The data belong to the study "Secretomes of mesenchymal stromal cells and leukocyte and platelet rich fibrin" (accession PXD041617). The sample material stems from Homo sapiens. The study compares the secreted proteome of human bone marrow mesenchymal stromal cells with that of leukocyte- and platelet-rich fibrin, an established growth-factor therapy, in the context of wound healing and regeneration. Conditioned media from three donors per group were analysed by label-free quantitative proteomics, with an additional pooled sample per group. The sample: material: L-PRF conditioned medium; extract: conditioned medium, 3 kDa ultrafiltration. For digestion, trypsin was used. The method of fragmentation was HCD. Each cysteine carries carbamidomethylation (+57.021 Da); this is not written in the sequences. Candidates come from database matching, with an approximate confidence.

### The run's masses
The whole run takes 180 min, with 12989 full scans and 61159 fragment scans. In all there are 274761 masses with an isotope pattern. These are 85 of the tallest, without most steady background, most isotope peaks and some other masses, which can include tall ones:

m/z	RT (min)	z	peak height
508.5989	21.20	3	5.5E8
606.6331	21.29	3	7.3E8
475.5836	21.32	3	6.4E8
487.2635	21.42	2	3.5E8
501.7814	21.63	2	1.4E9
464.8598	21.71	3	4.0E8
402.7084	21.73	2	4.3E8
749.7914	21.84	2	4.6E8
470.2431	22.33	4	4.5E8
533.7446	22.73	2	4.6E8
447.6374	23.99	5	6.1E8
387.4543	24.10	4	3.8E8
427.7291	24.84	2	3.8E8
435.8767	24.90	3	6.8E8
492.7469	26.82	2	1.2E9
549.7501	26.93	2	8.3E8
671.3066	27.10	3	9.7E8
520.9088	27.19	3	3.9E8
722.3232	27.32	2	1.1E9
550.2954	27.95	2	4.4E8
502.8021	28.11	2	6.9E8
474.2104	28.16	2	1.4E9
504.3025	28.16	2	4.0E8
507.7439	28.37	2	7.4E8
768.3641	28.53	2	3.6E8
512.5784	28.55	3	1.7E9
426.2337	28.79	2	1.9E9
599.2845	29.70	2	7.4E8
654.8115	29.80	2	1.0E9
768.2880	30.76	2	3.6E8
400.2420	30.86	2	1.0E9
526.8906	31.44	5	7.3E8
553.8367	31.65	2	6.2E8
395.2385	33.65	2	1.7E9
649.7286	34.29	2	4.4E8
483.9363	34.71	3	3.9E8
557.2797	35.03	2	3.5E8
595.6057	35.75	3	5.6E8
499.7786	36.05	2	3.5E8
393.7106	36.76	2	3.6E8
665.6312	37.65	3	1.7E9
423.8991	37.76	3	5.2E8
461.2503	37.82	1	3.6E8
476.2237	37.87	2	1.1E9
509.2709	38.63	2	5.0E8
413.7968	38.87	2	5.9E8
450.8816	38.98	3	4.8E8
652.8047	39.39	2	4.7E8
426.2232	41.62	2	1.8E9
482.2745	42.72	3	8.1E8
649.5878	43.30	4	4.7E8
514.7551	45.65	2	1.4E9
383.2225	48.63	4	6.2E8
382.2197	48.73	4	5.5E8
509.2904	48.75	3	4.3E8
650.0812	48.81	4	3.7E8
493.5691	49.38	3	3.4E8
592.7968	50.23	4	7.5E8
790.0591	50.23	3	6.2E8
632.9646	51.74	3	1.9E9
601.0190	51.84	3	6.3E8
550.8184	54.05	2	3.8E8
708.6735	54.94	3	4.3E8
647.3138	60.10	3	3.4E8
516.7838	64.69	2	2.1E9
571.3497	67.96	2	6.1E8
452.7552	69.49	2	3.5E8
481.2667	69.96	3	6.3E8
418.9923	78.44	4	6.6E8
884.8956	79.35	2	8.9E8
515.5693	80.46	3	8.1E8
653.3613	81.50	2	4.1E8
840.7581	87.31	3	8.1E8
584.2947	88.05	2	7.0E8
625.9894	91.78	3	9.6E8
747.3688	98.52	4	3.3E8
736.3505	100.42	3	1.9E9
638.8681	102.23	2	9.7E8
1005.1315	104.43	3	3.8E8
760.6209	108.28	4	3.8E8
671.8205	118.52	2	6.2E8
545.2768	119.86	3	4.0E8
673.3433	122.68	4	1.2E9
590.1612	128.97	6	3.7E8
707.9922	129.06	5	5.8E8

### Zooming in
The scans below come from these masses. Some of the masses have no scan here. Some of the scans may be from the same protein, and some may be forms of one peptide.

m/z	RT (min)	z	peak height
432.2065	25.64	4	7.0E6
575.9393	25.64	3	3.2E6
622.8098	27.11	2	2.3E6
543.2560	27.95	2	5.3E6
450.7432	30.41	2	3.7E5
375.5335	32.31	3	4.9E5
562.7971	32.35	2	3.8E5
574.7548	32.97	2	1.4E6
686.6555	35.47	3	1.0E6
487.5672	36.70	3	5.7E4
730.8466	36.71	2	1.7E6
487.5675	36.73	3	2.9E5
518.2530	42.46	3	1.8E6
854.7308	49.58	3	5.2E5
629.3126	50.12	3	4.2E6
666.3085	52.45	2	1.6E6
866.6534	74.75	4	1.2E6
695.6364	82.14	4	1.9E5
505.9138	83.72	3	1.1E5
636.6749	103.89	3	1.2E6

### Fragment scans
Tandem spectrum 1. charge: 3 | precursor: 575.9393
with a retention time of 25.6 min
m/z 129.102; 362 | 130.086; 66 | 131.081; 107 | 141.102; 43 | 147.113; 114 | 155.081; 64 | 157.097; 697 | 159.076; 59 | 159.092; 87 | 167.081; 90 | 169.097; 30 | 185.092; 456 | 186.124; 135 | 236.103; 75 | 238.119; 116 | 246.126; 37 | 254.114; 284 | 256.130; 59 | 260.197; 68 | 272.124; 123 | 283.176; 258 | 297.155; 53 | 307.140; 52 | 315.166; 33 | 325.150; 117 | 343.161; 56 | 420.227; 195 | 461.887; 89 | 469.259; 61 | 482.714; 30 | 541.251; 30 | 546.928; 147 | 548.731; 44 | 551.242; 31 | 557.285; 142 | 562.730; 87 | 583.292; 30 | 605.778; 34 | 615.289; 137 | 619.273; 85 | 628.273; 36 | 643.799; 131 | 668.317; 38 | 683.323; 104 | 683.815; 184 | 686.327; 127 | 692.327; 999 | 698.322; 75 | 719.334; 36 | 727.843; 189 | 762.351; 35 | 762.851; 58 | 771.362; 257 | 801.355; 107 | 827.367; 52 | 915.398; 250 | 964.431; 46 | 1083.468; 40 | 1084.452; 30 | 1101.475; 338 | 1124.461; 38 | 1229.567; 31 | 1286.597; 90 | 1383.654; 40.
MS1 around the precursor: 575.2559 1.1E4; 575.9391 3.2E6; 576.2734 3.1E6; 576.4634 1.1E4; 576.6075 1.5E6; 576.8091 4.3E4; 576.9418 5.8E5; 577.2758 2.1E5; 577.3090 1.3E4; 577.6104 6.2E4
Putative peptide: SPSAPGKWNDEHCLK 99%
Source protein: P-selectin (SELP, P16109)
Fragment matches:
129.102: y1-H2O
130.086: y1-NH3
131.081: int SA-CO
141.102: int AP-CO
147.113: y1
155.081: int PG
157.097: a2
159.076: int SA
159.092: Imm-W
167.081: b2-H2O
169.097: int AP
185.092: b2
186.124: int GK
238.119: int PSA-H2O
254.114: b3-H2O
256.130: int PSA
260.197: y2
272.124: b3
283.176: int PGK
315.166: a4
325.150: b4-H2O
343.161: b4
420.227: y3
546.928: y14^3
551.242: y8^2
557.285: y4
615.289: y9^2
643.799: y10^2
668.317: y5-H2O
683.323: y11-H2O^2
683.815: y11-NH3^2
686.327: y5
692.327: y11^2
698.322: int PGKWND
719.334: y12-NH3^2
727.843: y12^2
762.351: y13-H2O^2
762.851: y13-NH3^2
771.362: y13^2
801.355: y6
915.398: y7
1083.468: y8-H2O
1084.452: y8-NH3
1101.475: y8
1229.567: y9
1286.597: y10
1383.654: y11

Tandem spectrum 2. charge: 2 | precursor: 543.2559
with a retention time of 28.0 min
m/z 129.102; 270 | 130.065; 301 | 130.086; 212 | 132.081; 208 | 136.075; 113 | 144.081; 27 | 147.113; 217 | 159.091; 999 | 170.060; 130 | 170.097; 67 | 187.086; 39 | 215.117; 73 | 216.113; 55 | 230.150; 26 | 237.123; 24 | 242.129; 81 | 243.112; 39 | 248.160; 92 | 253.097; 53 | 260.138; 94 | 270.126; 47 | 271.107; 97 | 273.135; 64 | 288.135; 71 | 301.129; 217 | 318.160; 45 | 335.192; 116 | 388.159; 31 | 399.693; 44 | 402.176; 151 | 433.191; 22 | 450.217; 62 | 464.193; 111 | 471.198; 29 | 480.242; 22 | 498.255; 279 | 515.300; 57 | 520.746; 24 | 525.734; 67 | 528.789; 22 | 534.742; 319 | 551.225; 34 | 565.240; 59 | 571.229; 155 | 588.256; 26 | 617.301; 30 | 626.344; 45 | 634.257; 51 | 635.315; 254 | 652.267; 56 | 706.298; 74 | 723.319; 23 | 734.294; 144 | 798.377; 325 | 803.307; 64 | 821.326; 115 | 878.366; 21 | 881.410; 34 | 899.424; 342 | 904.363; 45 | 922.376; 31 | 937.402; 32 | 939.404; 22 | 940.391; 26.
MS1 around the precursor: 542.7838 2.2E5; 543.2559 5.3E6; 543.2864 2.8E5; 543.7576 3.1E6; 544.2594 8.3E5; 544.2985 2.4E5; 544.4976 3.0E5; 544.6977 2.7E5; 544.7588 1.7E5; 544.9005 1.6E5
Putative peptide: WTYHYSTK 99%
Source protein: P-selectin (SELP, P16109)
Fragment matches:
129.102: y1-H2O
130.086: y1-NH3
136.075: Imm-Y
147.113: y1
159.091: Imm-W
230.150: y2-H2O
248.160: y2
260.138: a2
270.126: b2-H2O
273.135: int YH-CO
288.135: b2
301.129: int YH
318.160: y5^2
335.192: y3
388.159: int HYS
399.693: y6^2
402.176: int TYH
433.191: b3-H2O
450.217: y7^2
464.193: int YHY
480.242: y4-H2O
498.255: y4
534.742: parent-NH3^2
551.225: int YHYS
565.240: int TYHY
588.256: b4
617.301: y5-H2O
635.315: y5
798.377: y6
881.410: y7-H2O
899.424: y7
939.404: b7

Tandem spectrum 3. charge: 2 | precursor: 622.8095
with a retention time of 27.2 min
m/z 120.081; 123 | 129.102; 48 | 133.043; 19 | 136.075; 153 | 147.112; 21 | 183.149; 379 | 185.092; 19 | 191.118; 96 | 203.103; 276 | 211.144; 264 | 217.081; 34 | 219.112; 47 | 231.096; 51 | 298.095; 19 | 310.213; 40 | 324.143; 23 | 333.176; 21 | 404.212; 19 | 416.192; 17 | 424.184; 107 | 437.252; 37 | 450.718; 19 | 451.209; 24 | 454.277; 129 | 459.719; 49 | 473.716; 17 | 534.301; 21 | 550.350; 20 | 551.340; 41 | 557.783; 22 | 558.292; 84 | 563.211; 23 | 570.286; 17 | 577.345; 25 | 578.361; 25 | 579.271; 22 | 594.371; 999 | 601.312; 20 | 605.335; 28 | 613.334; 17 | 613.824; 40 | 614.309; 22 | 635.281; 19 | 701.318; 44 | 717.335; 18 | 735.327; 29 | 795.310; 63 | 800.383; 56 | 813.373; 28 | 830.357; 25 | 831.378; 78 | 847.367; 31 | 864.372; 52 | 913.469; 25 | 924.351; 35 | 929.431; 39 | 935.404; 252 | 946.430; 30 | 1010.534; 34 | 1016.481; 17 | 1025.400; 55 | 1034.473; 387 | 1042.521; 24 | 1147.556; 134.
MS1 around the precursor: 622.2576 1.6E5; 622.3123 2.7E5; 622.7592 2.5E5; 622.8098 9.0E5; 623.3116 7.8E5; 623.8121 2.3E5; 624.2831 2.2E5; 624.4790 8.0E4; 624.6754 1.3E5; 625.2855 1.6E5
Putative peptide: PLVAERAGTDES 99%
Source protein: Platelet glycoprotein Ib beta chain (GP1BB, P13224)
Fragment matches:
183.149: a2
211.144: b2
217.081: y2-H2O
310.213: b3
570.286: b11^2
735.327: y7
864.372: y8
935.404: y9
1010.534: b10
1034.473: y10
1147.556: y11

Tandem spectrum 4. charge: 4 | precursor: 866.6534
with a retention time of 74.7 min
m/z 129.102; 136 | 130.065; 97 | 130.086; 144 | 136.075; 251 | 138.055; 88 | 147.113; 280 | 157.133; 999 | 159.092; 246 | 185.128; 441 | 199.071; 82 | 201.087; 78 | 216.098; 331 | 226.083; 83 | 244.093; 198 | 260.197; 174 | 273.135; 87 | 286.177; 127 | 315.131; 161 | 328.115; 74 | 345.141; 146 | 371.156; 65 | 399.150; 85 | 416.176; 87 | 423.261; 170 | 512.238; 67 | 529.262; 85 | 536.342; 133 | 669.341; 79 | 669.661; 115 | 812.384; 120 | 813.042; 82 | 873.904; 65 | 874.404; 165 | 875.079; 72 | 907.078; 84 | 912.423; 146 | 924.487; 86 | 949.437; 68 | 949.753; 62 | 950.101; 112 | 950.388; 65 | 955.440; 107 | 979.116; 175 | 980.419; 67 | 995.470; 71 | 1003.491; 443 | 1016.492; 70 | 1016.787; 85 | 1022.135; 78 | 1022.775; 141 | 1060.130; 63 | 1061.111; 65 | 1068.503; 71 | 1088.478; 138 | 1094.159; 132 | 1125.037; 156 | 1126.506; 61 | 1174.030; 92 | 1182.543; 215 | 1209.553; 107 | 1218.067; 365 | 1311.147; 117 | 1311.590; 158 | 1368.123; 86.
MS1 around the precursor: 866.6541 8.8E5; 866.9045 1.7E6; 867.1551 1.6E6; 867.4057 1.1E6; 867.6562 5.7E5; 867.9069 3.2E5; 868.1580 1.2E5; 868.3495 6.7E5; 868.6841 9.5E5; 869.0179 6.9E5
Putative peptide: ALTNEAENWADNEPNNKRNNEDCVEIYIK 99%
Source protein: P-selectin (SELP, P16109)
Fragment matches:
129.102: y1-H2O
130.086: y1-NH3
136.075: Imm-Y
147.113: y1
157.133: a2
159.092: Imm-W
185.128: b2
201.087: int EA
216.098: int TN
226.083: int NE-H2O
244.093: int NE
260.197: y2
286.177: b3
315.131: int NEA
345.141: int TNE
416.176: int TNEA
423.261: y3
512.238: b5-NH3
529.262: b5
536.342: y4
669.341: y16^3
812.384: y20^3
874.404: y21^3
912.423: y22^3
924.487: y7
955.440: y23^3
979.116: y24^3
1003.491: y16^2
1022.135: y25^3
1060.130: y26^3
1125.037: y18^2
1174.030: y19-NH3^2
1182.543: y19^2
1209.553: y20-NH3^2
1218.067: y20^2
1368.123: y22^2

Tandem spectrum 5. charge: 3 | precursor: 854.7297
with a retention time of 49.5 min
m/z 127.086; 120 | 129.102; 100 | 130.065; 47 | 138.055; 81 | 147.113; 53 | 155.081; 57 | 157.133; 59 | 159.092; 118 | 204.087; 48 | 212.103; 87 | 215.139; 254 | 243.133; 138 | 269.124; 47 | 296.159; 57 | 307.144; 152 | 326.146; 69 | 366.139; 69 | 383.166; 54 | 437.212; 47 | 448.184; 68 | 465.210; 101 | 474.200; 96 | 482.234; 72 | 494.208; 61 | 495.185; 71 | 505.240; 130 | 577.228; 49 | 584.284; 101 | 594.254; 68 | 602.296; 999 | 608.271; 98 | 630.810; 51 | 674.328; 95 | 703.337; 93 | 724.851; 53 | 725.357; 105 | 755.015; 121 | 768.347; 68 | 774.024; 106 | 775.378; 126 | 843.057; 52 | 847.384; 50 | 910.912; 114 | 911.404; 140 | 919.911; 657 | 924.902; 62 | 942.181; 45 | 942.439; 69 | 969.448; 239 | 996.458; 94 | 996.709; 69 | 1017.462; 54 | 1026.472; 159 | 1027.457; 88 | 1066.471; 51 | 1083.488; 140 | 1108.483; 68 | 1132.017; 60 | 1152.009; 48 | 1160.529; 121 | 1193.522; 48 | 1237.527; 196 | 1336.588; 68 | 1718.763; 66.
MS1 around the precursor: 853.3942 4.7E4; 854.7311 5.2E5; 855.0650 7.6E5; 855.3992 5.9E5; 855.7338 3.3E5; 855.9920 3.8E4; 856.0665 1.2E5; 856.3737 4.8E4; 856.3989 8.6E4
Putative peptide: LEGPNNVECTTSGRWSATPPTCK 99%
Source protein: P-selectin (SELP, P16109)
Fragment matches:
127.086: int GP-CO
129.102: y1-H2O
147.113: y1
155.081: int GP
159.092: Imm-W
212.103: int PN
215.139: a2
243.133: b2
269.124: int GPN
296.159: int TPP
307.144: y2
326.146: int PNN
383.166: int GPNN
505.240: y4
584.284: y5-H2O
602.296: y5
608.271: b6-NH3
630.810: y11^2
674.328: y12^2
703.337: y6
724.851: y13^2
755.015: y20^3
774.024: y21^3
775.378: y14^2
910.912: y16-H2O^2
911.404: y16-NH3^2
919.911: y16^2
969.448: y17^2
1017.462: y18-H2O^2
1026.472: y18^2
1083.488: y19^2
1132.017: y20^2
1152.009: y21-NH3^2
1160.529: y21^2

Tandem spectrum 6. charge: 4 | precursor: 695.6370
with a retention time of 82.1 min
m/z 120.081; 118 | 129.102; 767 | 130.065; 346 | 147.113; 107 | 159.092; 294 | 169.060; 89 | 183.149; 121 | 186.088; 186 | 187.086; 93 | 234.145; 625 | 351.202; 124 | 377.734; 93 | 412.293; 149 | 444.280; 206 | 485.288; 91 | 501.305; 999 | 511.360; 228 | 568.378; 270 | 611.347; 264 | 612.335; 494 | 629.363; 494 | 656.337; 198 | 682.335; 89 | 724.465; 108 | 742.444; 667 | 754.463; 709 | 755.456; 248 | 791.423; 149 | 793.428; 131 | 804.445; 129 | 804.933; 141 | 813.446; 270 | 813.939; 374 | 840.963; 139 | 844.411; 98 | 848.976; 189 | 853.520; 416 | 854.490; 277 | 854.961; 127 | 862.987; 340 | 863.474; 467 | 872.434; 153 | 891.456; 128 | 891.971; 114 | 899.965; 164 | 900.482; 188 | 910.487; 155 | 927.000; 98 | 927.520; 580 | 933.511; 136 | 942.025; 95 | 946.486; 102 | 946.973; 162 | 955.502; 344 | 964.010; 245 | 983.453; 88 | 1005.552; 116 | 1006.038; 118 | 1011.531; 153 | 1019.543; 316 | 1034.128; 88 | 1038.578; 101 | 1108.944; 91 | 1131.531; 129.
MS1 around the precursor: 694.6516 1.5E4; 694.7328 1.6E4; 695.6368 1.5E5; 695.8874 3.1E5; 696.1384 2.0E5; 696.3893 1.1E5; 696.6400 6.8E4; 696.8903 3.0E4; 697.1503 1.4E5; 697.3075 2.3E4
Putative peptide: KLGLVGWVQNTDRGTVQGQLQGPISK 99%
Source protein: Acylphosphatase-1 (ACYP1, P07311)
Fragment matches:
129.102: y1-H2O
147.113: y1
159.092: Imm-W
186.088: int QG
234.145: y2
377.734: b7^2
412.293: b4
444.280: y4
501.305: y5
511.360: b5
568.378: b6
611.347: y6-H2O
612.335: y6-NH3
629.363: y6
742.444: y7
754.463: b7
804.445: b15-H2O^2
804.933: b15-NH3^2
813.446: b15^2
853.520: b8
862.987: b16^2
891.456: y17-NH3^2
899.965: y17^2
910.487: y9-NH3
927.000: b17^2
927.520: y9
955.502: b18^2
964.010: y18^2
1019.543: b19^2
1038.578: y10-NH3

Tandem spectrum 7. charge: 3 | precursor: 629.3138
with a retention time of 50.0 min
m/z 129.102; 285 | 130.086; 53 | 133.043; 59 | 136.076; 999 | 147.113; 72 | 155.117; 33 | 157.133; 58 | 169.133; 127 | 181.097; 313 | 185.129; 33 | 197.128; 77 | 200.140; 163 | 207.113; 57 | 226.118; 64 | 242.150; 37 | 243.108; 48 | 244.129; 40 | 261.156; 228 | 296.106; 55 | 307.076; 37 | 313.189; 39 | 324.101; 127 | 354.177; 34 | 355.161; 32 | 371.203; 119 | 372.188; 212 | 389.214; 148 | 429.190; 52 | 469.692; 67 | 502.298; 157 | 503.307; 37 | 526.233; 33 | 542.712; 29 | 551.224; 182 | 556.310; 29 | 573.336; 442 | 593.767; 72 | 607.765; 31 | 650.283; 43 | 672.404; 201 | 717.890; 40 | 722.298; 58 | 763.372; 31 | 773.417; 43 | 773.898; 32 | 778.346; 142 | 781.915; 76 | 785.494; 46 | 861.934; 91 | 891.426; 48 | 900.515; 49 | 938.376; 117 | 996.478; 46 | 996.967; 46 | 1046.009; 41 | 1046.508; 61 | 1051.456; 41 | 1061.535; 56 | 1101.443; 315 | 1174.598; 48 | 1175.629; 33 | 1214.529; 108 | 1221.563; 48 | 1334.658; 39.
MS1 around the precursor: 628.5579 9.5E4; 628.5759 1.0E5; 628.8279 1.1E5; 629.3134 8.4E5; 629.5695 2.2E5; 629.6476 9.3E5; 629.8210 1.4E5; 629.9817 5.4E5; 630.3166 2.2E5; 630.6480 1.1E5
Putative peptide: YCQNRYTDLVAIQNK 99%
Source protein: P-selectin (SELP, P16109)
Fragment matches:
129.102: y1-H2O
130.086: y1-NH3
133.043: Imm-C(cam)
136.076: Imm-Y
147.113: y1
157.133: int AI-CO
185.129: int AI
242.150: int IQ
243.108: int QN
244.129: y2-NH3
261.156: y2
296.106: a2
313.189: int AIQ
324.101: b2
371.203: y3-H2O
372.188: y3-NH3
389.214: y3
502.298: y4
542.712: b8-NH3^2
551.224: b8^2
556.310: y5-NH3
573.336: y5
607.765: b9^2
672.404: y6
717.890: y12^2
722.298: b5
781.915: y13^2
785.494: y7
861.934: y14^2
900.515: y8
1101.443: b8
1214.529: b9

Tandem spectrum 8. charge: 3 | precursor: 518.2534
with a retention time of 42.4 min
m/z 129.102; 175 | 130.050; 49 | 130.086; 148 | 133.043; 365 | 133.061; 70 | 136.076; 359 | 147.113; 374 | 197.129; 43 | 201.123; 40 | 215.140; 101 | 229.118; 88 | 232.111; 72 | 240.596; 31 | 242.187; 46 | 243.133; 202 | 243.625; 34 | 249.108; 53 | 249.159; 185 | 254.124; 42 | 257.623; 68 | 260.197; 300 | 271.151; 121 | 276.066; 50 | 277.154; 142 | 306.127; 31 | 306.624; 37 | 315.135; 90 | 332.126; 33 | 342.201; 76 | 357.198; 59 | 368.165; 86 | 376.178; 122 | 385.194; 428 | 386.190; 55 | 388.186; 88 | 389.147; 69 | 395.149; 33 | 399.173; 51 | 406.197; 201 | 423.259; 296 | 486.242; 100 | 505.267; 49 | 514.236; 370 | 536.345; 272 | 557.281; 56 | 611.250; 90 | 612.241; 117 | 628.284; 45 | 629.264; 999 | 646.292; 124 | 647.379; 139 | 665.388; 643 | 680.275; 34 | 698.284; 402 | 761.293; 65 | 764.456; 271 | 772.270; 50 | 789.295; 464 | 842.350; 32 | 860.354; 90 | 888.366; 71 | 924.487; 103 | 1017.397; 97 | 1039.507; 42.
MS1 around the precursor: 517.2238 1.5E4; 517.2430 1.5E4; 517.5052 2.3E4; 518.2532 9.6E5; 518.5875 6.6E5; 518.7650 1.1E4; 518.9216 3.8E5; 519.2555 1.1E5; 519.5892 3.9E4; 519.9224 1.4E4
Compared with scan 4, the neutral mass is about 1910.85 Da lighter. Recurring here: scan 4's y1, y2, y3, y4 and y7.
Putative peptide: RNNEDCVEIYIK 99%
Source protein: P-selectin (SELP, P16109)
Fragment matches:
129.102: y1-H2O
130.086: y1-NH3
133.043: Imm-C(cam)
136.076: Imm-Y
147.113: y1
201.123: int VE-CO
215.140: int EI-CO
229.118: int VE
242.187: y2-H2O
243.133: int EI
249.108: b4-NH3^2
249.159: int IY-CO
254.124: b2-NH3
257.623: b4^2
260.197: y2
271.151: b2
276.066: int DC
277.154: int IY
306.127: b5-H2O^2
306.624: b5-NH3^2
315.135: b5^2
342.201: int VEI
357.198: a3
368.165: b3-NH3
385.194: b3
388.186: int EIY-H2O
389.147: int CVE
395.149: b6^2
406.197: int EIY
423.259: y3
486.242: a4
505.267: int VEIY
514.236: b4
536.345: y4
611.250: b5-H2O
612.241: b5-NH3
629.264: b5
647.379: y5-H2O
665.388: y5
764.456: y6
772.270: b6-NH3
789.295: b6
888.366: b7
924.487: y7
1017.397: b8
1039.507: y8

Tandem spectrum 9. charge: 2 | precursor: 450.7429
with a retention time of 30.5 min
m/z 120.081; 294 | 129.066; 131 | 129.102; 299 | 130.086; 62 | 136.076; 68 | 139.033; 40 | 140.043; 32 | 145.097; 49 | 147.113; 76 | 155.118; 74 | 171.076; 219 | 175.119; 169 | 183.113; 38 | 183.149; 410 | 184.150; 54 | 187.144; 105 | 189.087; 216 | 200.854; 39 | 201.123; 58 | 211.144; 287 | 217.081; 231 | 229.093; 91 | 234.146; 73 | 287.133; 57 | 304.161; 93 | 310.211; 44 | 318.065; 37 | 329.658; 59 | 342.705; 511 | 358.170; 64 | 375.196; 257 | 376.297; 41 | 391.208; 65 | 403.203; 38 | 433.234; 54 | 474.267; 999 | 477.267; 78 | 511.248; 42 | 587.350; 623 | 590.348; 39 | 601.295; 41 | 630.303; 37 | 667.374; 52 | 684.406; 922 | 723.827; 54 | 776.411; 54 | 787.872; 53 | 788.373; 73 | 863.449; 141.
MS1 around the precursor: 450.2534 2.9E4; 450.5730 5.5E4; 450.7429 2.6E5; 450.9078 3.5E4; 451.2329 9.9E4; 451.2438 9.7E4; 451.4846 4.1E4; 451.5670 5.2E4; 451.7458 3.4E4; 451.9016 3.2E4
Putative peptide: TDPLVAER 99%
Source protein: Platelet glycoprotein Ib beta chain (GP1BB, P13224)
Fragment matches:
175.119: y1
183.149: int PL-CO
189.087: a2
211.144: int PL
217.081: b2
287.133: y2-NH3
304.161: y2
310.211: int PLV
342.705: y6^2
358.170: y3-NH3
375.196: y3
474.267: y4
587.350: y5
667.374: y6-NH3
684.406: y6

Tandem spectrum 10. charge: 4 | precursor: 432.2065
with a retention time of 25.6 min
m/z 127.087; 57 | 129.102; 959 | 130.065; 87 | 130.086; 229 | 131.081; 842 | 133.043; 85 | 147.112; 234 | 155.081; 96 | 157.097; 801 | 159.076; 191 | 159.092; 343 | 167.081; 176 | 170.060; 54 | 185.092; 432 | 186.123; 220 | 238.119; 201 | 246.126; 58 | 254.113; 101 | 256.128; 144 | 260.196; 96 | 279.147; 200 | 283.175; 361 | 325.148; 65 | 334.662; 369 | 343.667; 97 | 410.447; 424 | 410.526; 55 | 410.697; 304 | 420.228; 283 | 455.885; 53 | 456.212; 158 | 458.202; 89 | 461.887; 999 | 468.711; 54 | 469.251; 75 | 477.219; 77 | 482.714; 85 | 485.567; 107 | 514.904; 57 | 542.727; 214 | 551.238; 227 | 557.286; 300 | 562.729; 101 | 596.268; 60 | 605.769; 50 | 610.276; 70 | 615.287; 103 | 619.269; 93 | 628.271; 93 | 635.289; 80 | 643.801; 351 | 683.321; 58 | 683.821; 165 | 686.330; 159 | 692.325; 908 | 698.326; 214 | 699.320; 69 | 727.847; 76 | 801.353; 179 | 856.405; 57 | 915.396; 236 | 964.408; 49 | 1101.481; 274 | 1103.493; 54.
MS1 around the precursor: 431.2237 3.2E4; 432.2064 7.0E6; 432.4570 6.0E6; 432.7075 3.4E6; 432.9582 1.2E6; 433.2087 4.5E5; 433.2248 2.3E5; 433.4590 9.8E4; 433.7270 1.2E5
The same neutral mass as scan 1, in a different charge state and at about the same time. Shared peaks include scan 1's y6, y7, y8, y8^2, y9^2, y10^2, y11^2 and y12^2.
Putative peptide: SPSAPGKWNDEHCLK 99%
Source protein: P-selectin (SELP, P16109)
Fragment matches:
127.087: int PG-CO
129.102: y1-H2O
130.086: y1-NH3
131.081: int SA-CO
133.043: Imm-C(cam)
147.112: y1
155.081: int PG
157.097: a2
159.076: int SA
159.092: Imm-W
167.081: b2-H2O
185.092: b2
186.123: int GK
238.119: int PSA-H2O
254.113: b3-H2O
256.128: int PSA
260.196: y2
279.147: y4^2
283.175: int PGK
325.148: b4-H2O
334.662: y5-H2O^2
343.667: y5^2
410.447: y14^4
410.526: y9^3
410.697: y14^4 M+1
420.228: y3
458.202: y7^2
461.887: y11^3
485.567: y12^3
542.727: y8-NH3^2
551.238: y8^2
557.286: y4
615.287: y9^2
635.289: y10-NH3^2
643.801: y10^2
683.321: y11-H2O^2
683.821: y11-NH3^2
686.330: y5
692.325: y11^2
698.326: int PGKWND
727.847: y12^2
801.353: y6
915.396: y7
1101.481: y8

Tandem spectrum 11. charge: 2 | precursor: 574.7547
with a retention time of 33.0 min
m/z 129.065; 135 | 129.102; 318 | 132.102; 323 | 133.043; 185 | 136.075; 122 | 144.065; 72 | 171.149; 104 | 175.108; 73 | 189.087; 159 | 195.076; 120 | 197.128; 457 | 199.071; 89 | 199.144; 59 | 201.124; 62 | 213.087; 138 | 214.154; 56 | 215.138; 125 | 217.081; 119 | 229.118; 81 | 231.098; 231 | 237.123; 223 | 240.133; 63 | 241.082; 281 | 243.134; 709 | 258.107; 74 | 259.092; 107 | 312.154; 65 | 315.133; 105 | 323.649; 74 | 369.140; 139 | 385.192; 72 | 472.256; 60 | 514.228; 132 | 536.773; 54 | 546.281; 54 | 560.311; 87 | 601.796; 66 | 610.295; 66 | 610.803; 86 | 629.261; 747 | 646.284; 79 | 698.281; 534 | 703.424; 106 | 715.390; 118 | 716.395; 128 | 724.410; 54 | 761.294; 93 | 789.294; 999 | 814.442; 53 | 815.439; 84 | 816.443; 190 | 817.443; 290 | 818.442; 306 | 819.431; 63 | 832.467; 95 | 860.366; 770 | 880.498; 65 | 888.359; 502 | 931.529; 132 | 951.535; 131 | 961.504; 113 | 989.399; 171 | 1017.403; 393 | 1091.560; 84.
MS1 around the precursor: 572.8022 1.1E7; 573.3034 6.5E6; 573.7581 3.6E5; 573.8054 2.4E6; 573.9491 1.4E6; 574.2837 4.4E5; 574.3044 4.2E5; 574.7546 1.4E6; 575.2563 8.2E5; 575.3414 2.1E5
Compared with scan 8, the neutral mass is about 404.24 Da lighter. Shared peaks include scan 8's b3, b4, b5, b5^2, b6, b7 and b8. Moved by the same mass: scan 8's y4 to 132.102 (y1 here).
Putative peptide: RNNEDCVEI 99%
Source protein: P-selectin (SELP, P16109)
Fragment matches:
132.102: y1
133.043: Imm-C(cam)
243.134: y2-H2O
315.133: b5^2
385.192: b3
514.228: b4
629.261: b5
761.294: a6
789.294: b6
860.366: a7
888.359: b7
1017.403: b8

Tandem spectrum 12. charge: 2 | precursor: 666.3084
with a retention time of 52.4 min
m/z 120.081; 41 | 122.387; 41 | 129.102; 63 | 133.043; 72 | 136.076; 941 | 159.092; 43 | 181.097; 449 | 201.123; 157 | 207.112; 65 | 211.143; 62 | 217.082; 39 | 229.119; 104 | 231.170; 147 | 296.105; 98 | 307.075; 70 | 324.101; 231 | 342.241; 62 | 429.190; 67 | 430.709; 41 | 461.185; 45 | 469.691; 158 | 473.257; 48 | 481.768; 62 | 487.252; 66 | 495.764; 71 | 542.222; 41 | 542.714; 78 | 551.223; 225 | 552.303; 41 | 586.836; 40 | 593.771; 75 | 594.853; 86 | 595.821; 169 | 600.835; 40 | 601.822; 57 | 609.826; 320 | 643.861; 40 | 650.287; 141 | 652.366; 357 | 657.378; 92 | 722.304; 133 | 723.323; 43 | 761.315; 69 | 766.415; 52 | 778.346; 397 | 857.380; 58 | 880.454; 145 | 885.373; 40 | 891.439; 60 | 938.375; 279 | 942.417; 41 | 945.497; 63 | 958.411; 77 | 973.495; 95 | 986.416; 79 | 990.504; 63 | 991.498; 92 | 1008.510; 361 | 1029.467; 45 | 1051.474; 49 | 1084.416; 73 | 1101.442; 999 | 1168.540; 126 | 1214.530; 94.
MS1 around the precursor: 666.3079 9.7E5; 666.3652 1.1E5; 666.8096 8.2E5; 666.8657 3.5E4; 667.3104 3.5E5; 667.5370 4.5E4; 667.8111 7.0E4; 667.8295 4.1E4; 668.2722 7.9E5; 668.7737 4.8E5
Against scan 7, this peptide measures about 554.32 Da lighter. The peaks in common include that scan's b2, b5, b8, b8^2 and b9. Shifted by that mass: that scan's y7 to 231.170 (y2 here).
Putative peptide: YCQNRYTDLV 99%
Source protein: P-selectin (SELP, P16109)
Fragment matches:
133.043: Imm-C(cam)
136.076: Imm-Y
201.123: int DL-CO
217.082: int TD
229.119: int DL
231.170: y2
296.105: a2
324.101: b2
542.222: b8-H2O^2
542.714: b8-NH3^2
551.223: b8^2
722.304: b5
766.415: y6
880.454: y7
885.373: b6
986.416: b7
990.504: y8-H2O
1008.510: y8
1084.416: b8-NH3
1101.442: b8
1168.540: y9
1214.530: b9

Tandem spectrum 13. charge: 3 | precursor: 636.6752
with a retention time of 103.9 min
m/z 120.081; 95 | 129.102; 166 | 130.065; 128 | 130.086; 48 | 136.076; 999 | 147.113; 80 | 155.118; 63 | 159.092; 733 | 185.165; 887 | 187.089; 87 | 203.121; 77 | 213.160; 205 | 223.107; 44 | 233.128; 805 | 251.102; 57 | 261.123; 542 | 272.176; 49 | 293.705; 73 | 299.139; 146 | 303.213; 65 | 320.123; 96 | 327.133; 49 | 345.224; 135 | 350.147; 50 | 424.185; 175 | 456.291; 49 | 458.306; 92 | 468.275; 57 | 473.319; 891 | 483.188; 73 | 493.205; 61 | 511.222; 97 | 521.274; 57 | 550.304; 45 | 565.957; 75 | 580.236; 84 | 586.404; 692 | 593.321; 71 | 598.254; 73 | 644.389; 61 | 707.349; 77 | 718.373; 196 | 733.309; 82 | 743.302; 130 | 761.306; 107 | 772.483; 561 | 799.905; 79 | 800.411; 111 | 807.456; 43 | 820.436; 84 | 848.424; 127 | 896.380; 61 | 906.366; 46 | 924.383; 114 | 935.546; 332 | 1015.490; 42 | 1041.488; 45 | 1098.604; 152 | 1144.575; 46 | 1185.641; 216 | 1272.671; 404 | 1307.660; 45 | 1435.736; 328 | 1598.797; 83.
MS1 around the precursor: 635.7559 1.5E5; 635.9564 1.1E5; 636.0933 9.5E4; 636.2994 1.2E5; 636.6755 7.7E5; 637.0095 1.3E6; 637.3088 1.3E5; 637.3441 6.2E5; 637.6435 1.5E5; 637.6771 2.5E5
Putative peptide: VLPYYSSYYWIGIRK 99%
Source protein: P-selectin (SELP, P16109)
Fragment matches:
129.102: y1-H2O
130.086: y1-NH3
136.076: Imm-Y
147.113: y1
159.092: Imm-W
185.165: a2
213.160: b2
223.107: int YS-CO
233.128: int PY-CO
251.102: int YS
261.123: int PY
293.705: y5^2
299.139: int YY-CO
303.213: y2
327.133: int YY
350.147: int YW
424.185: int PYY
456.291: y4-NH3
468.275: y7^2
473.319: y4
511.222: int PYYS
565.957: y13^3
586.404: y5
593.321: y9^2
598.254: int PYYSS
718.373: y11^2
772.483: y6
799.905: y12^2
800.411: y12^2 M+1
848.424: y13^2
935.546: y7
1098.604: y8
1185.641: y9
1272.671: y10
1435.736: y11
1598.797: y12

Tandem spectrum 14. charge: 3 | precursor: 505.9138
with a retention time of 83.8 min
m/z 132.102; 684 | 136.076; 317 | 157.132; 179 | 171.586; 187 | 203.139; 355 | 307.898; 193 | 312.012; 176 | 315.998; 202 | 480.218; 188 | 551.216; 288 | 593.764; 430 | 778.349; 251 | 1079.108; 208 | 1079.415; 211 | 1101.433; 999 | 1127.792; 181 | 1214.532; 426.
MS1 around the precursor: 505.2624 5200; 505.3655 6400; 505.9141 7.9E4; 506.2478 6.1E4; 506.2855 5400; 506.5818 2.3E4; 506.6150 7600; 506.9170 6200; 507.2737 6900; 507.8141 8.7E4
Against scan 12, this peptide measures about 184.12 Da heavier. Shared peaks include that scan's b8, b8^2 and b9.
Putative peptide: YCQNRYTDLVAI 85%
Source protein: P-selectin (SELP, P16109)
Fragment matches:
132.102: y1
136.076: Imm-Y
203.139: y2
551.216: b8^2
1101.433: b8
1214.532: b9

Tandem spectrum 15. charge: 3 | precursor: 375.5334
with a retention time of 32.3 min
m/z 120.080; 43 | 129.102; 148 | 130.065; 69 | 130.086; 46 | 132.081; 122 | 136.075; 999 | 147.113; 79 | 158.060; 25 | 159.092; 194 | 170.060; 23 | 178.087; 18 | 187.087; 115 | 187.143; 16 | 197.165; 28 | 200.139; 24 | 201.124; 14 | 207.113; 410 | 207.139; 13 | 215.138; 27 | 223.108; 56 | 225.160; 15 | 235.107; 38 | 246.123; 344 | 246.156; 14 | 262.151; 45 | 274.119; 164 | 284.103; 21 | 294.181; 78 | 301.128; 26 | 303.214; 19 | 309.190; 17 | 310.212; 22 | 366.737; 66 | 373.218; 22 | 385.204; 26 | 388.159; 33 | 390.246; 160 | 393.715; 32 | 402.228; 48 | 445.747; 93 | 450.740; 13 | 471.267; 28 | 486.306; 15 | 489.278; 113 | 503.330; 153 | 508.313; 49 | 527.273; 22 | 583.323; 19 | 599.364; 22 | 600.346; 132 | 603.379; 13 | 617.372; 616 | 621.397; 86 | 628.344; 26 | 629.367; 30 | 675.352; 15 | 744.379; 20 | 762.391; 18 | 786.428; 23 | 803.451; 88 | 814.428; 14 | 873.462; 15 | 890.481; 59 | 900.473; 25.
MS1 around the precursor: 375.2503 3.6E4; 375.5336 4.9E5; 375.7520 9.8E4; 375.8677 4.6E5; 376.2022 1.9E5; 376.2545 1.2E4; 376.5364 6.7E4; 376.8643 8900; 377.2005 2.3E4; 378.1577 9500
Putative peptide: AYSWNISRK 99%
Source protein: P-selectin (SELP, P16109)
Fragment matches:
129.102: y1-H2O
130.086: y1-NH3
136.075: Imm-Y
147.113: y1
159.092: Imm-W
201.124: int IS
207.113: a2
235.107: b2
246.123: int SW-CO
274.119: int SW
301.128: int WN
303.214: y2
309.190: y5^2
373.218: y3-NH3
388.159: int SWN
390.246: y3
393.715: y6-NH3^2
402.228: y6^2
445.747: y7^2
471.267: int NISR
486.306: y4-NH3
503.330: y4
527.273: y8^2
599.364: y5-H2O
600.346: y5-NH3
617.372: y5
786.428: y6-NH3
803.451: y6
873.462: y7-NH3
890.481: y7

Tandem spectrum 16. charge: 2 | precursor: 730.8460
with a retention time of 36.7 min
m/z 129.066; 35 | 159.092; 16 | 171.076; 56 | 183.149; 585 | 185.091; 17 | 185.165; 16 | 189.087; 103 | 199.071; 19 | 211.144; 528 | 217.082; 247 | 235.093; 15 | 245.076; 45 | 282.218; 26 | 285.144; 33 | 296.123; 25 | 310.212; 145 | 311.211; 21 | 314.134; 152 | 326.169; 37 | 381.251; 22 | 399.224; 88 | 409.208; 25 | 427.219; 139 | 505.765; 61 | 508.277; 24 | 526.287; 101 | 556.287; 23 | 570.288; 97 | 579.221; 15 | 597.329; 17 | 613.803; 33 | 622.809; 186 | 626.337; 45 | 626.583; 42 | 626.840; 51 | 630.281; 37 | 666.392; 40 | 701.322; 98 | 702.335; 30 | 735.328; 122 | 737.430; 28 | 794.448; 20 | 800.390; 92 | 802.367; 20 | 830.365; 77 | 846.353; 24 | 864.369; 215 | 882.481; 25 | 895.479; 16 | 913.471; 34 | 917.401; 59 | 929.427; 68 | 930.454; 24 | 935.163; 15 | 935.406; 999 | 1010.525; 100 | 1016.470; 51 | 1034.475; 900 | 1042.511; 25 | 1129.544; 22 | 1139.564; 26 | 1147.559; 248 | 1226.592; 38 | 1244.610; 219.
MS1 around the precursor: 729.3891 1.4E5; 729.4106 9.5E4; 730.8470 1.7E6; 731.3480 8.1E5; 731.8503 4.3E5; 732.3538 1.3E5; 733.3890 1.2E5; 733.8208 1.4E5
Against scan 3, this peptide measures about 216.07 Da heavier. Recurring here: scan 3's y7, y8, y9, y10 and y11. Shifted by that mass: scan 3's b2 to 427.219 (b4 here), b3 to 526.287 (b5 here), b10 to 1226.592 (b12 here).
Putative peptide: TDPLVAERAGTDES 99%
Source protein: Platelet glycoprotein Ib beta chain (GP1BB, P13224)
Fragment matches:
129.066: int AG
183.149: int PL-CO
189.087: a2
199.071: b2-H2O
211.144: int PL
217.082: b2
235.093: y2
245.076: int DE
296.123: b3-H2O
310.212: int PLV
314.134: b3
326.169: int DPL
381.251: int PLVA
399.224: a4
409.208: b4-H2O
427.219: b4
505.765: b10^2
508.277: b5-H2O
526.287: b5
556.287: b11^2
579.221: y6
597.329: b6
613.803: b12^2
622.809: y12^2
666.392: int PLVAER
735.328: y7
846.353: y8-H2O
864.369: y8
917.401: y9-H2O
935.406: y9
1010.525: b10
1016.470: y10-H2O
1034.475: y10
1129.544: y11-H2O
1147.559: y11
1226.592: b12
1244.610: y12

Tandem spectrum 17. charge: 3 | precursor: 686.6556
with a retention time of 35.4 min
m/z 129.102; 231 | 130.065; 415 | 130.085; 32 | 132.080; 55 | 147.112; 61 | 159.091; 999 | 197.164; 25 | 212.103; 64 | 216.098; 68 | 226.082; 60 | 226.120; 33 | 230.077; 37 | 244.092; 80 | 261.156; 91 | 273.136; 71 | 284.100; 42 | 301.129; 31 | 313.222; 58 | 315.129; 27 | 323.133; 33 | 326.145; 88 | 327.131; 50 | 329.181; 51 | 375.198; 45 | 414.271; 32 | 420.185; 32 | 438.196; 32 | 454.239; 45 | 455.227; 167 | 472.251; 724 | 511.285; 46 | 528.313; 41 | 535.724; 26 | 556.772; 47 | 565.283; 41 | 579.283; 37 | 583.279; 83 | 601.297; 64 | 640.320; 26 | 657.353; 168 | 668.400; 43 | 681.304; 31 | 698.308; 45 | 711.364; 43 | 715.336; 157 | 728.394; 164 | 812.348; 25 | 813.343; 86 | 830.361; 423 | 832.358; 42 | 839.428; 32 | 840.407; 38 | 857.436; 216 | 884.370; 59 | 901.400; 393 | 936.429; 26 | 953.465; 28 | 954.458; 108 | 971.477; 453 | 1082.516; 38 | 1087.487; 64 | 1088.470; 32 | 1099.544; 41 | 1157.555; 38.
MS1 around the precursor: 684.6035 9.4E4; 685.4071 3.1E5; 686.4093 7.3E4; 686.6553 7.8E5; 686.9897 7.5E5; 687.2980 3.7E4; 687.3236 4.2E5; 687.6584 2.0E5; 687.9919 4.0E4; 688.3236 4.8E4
Putative peptide: KALTNEAENWADNEPNNK 99%
Source protein: P-selectin (SELP, P16109)
Fragment matches:
129.102: y1-H2O
130.085: y1-NH3
147.112: y1
159.091: Imm-W
212.103: int PN
216.098: int TN
226.082: int NE-H2O
230.077: int DN
244.092: int NE
261.156: y2
273.136: int NW-CO
301.129: int NW
313.222: b3
315.129: int NEA
326.145: int PNN
329.181: b6^2
375.198: y3
414.271: b4
454.239: y4-H2O
455.227: y4-NH3
472.251: y4
511.285: b5-NH3
528.313: b5
535.724: y9-NH3^2
579.283: b10^2
583.279: y5-H2O
601.297: y5
657.353: b6
698.308: y6-NH3
711.364: b7-NH3
715.336: y6
728.394: b7
812.348: y7-H2O
813.343: y7-NH3
830.361: y7
839.428: b8-H2O
840.407: b8-NH3
857.436: b8
884.370: y8-NH3
901.400: y8
953.465: b9-H2O
954.458: b9-NH3
971.477: b9
1087.487: y9
1157.555: b10

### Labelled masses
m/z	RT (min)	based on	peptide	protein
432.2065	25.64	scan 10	SPSAPGKWNDEHCLK	SELP
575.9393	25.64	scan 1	SPSAPGKWNDEHCLK	SELP
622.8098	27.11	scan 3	PLVAERAGTDES	GP1BB
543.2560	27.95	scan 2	WTYHYSTK	SELP
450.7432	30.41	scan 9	TDPLVAER	GP1BB
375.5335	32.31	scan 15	AYSWNISRK	SELP
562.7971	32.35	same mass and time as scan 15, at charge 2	AYSWNISRK	SELP
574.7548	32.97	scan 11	RNNEDCVEI	SELP
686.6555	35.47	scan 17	KALTNEAENWADNEPNNK	SELP
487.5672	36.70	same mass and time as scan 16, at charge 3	TDPLVAERAGTDES	GP1BB
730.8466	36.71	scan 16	TDPLVAERAGTDES	GP1BB
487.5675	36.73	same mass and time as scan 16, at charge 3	TDPLVAERAGTDES	GP1BB
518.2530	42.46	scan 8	RNNEDCVEIYIK	SELP
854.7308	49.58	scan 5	LEGPNNVECTTSGRWSATPPTCK	SELP
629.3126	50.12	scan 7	YCQNRYTDLVAIQNK	SELP
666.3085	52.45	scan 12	YCQNRYTDLV	SELP
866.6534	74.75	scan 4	ALTNEAENWADNEPNNKRNNEDCVEIYIK	SELP
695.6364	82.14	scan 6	KLGLVGWVQNTDRGTVQGQLQGPISK	ACYP1
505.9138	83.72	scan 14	YCQNRYTDLVAI	SELP
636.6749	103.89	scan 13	VLPYYSSYYWIGIRK	SELP

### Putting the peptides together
- Scans 1, 2, 4, 5, 7, 8, 10, 11, 12, 13, 14, 15 and 17: 12 peptides of P-selectin (SELP, P16109). These scans cover residues 42-73, 82-96, 108-152 and 608-630 of its 830 residues.
- Scans 3, 9 and 16: 3 peptides of Platelet glycoprotein Ib beta chain (GP1BB, P13224). These scans cover residues 193-206 of its 206 residues.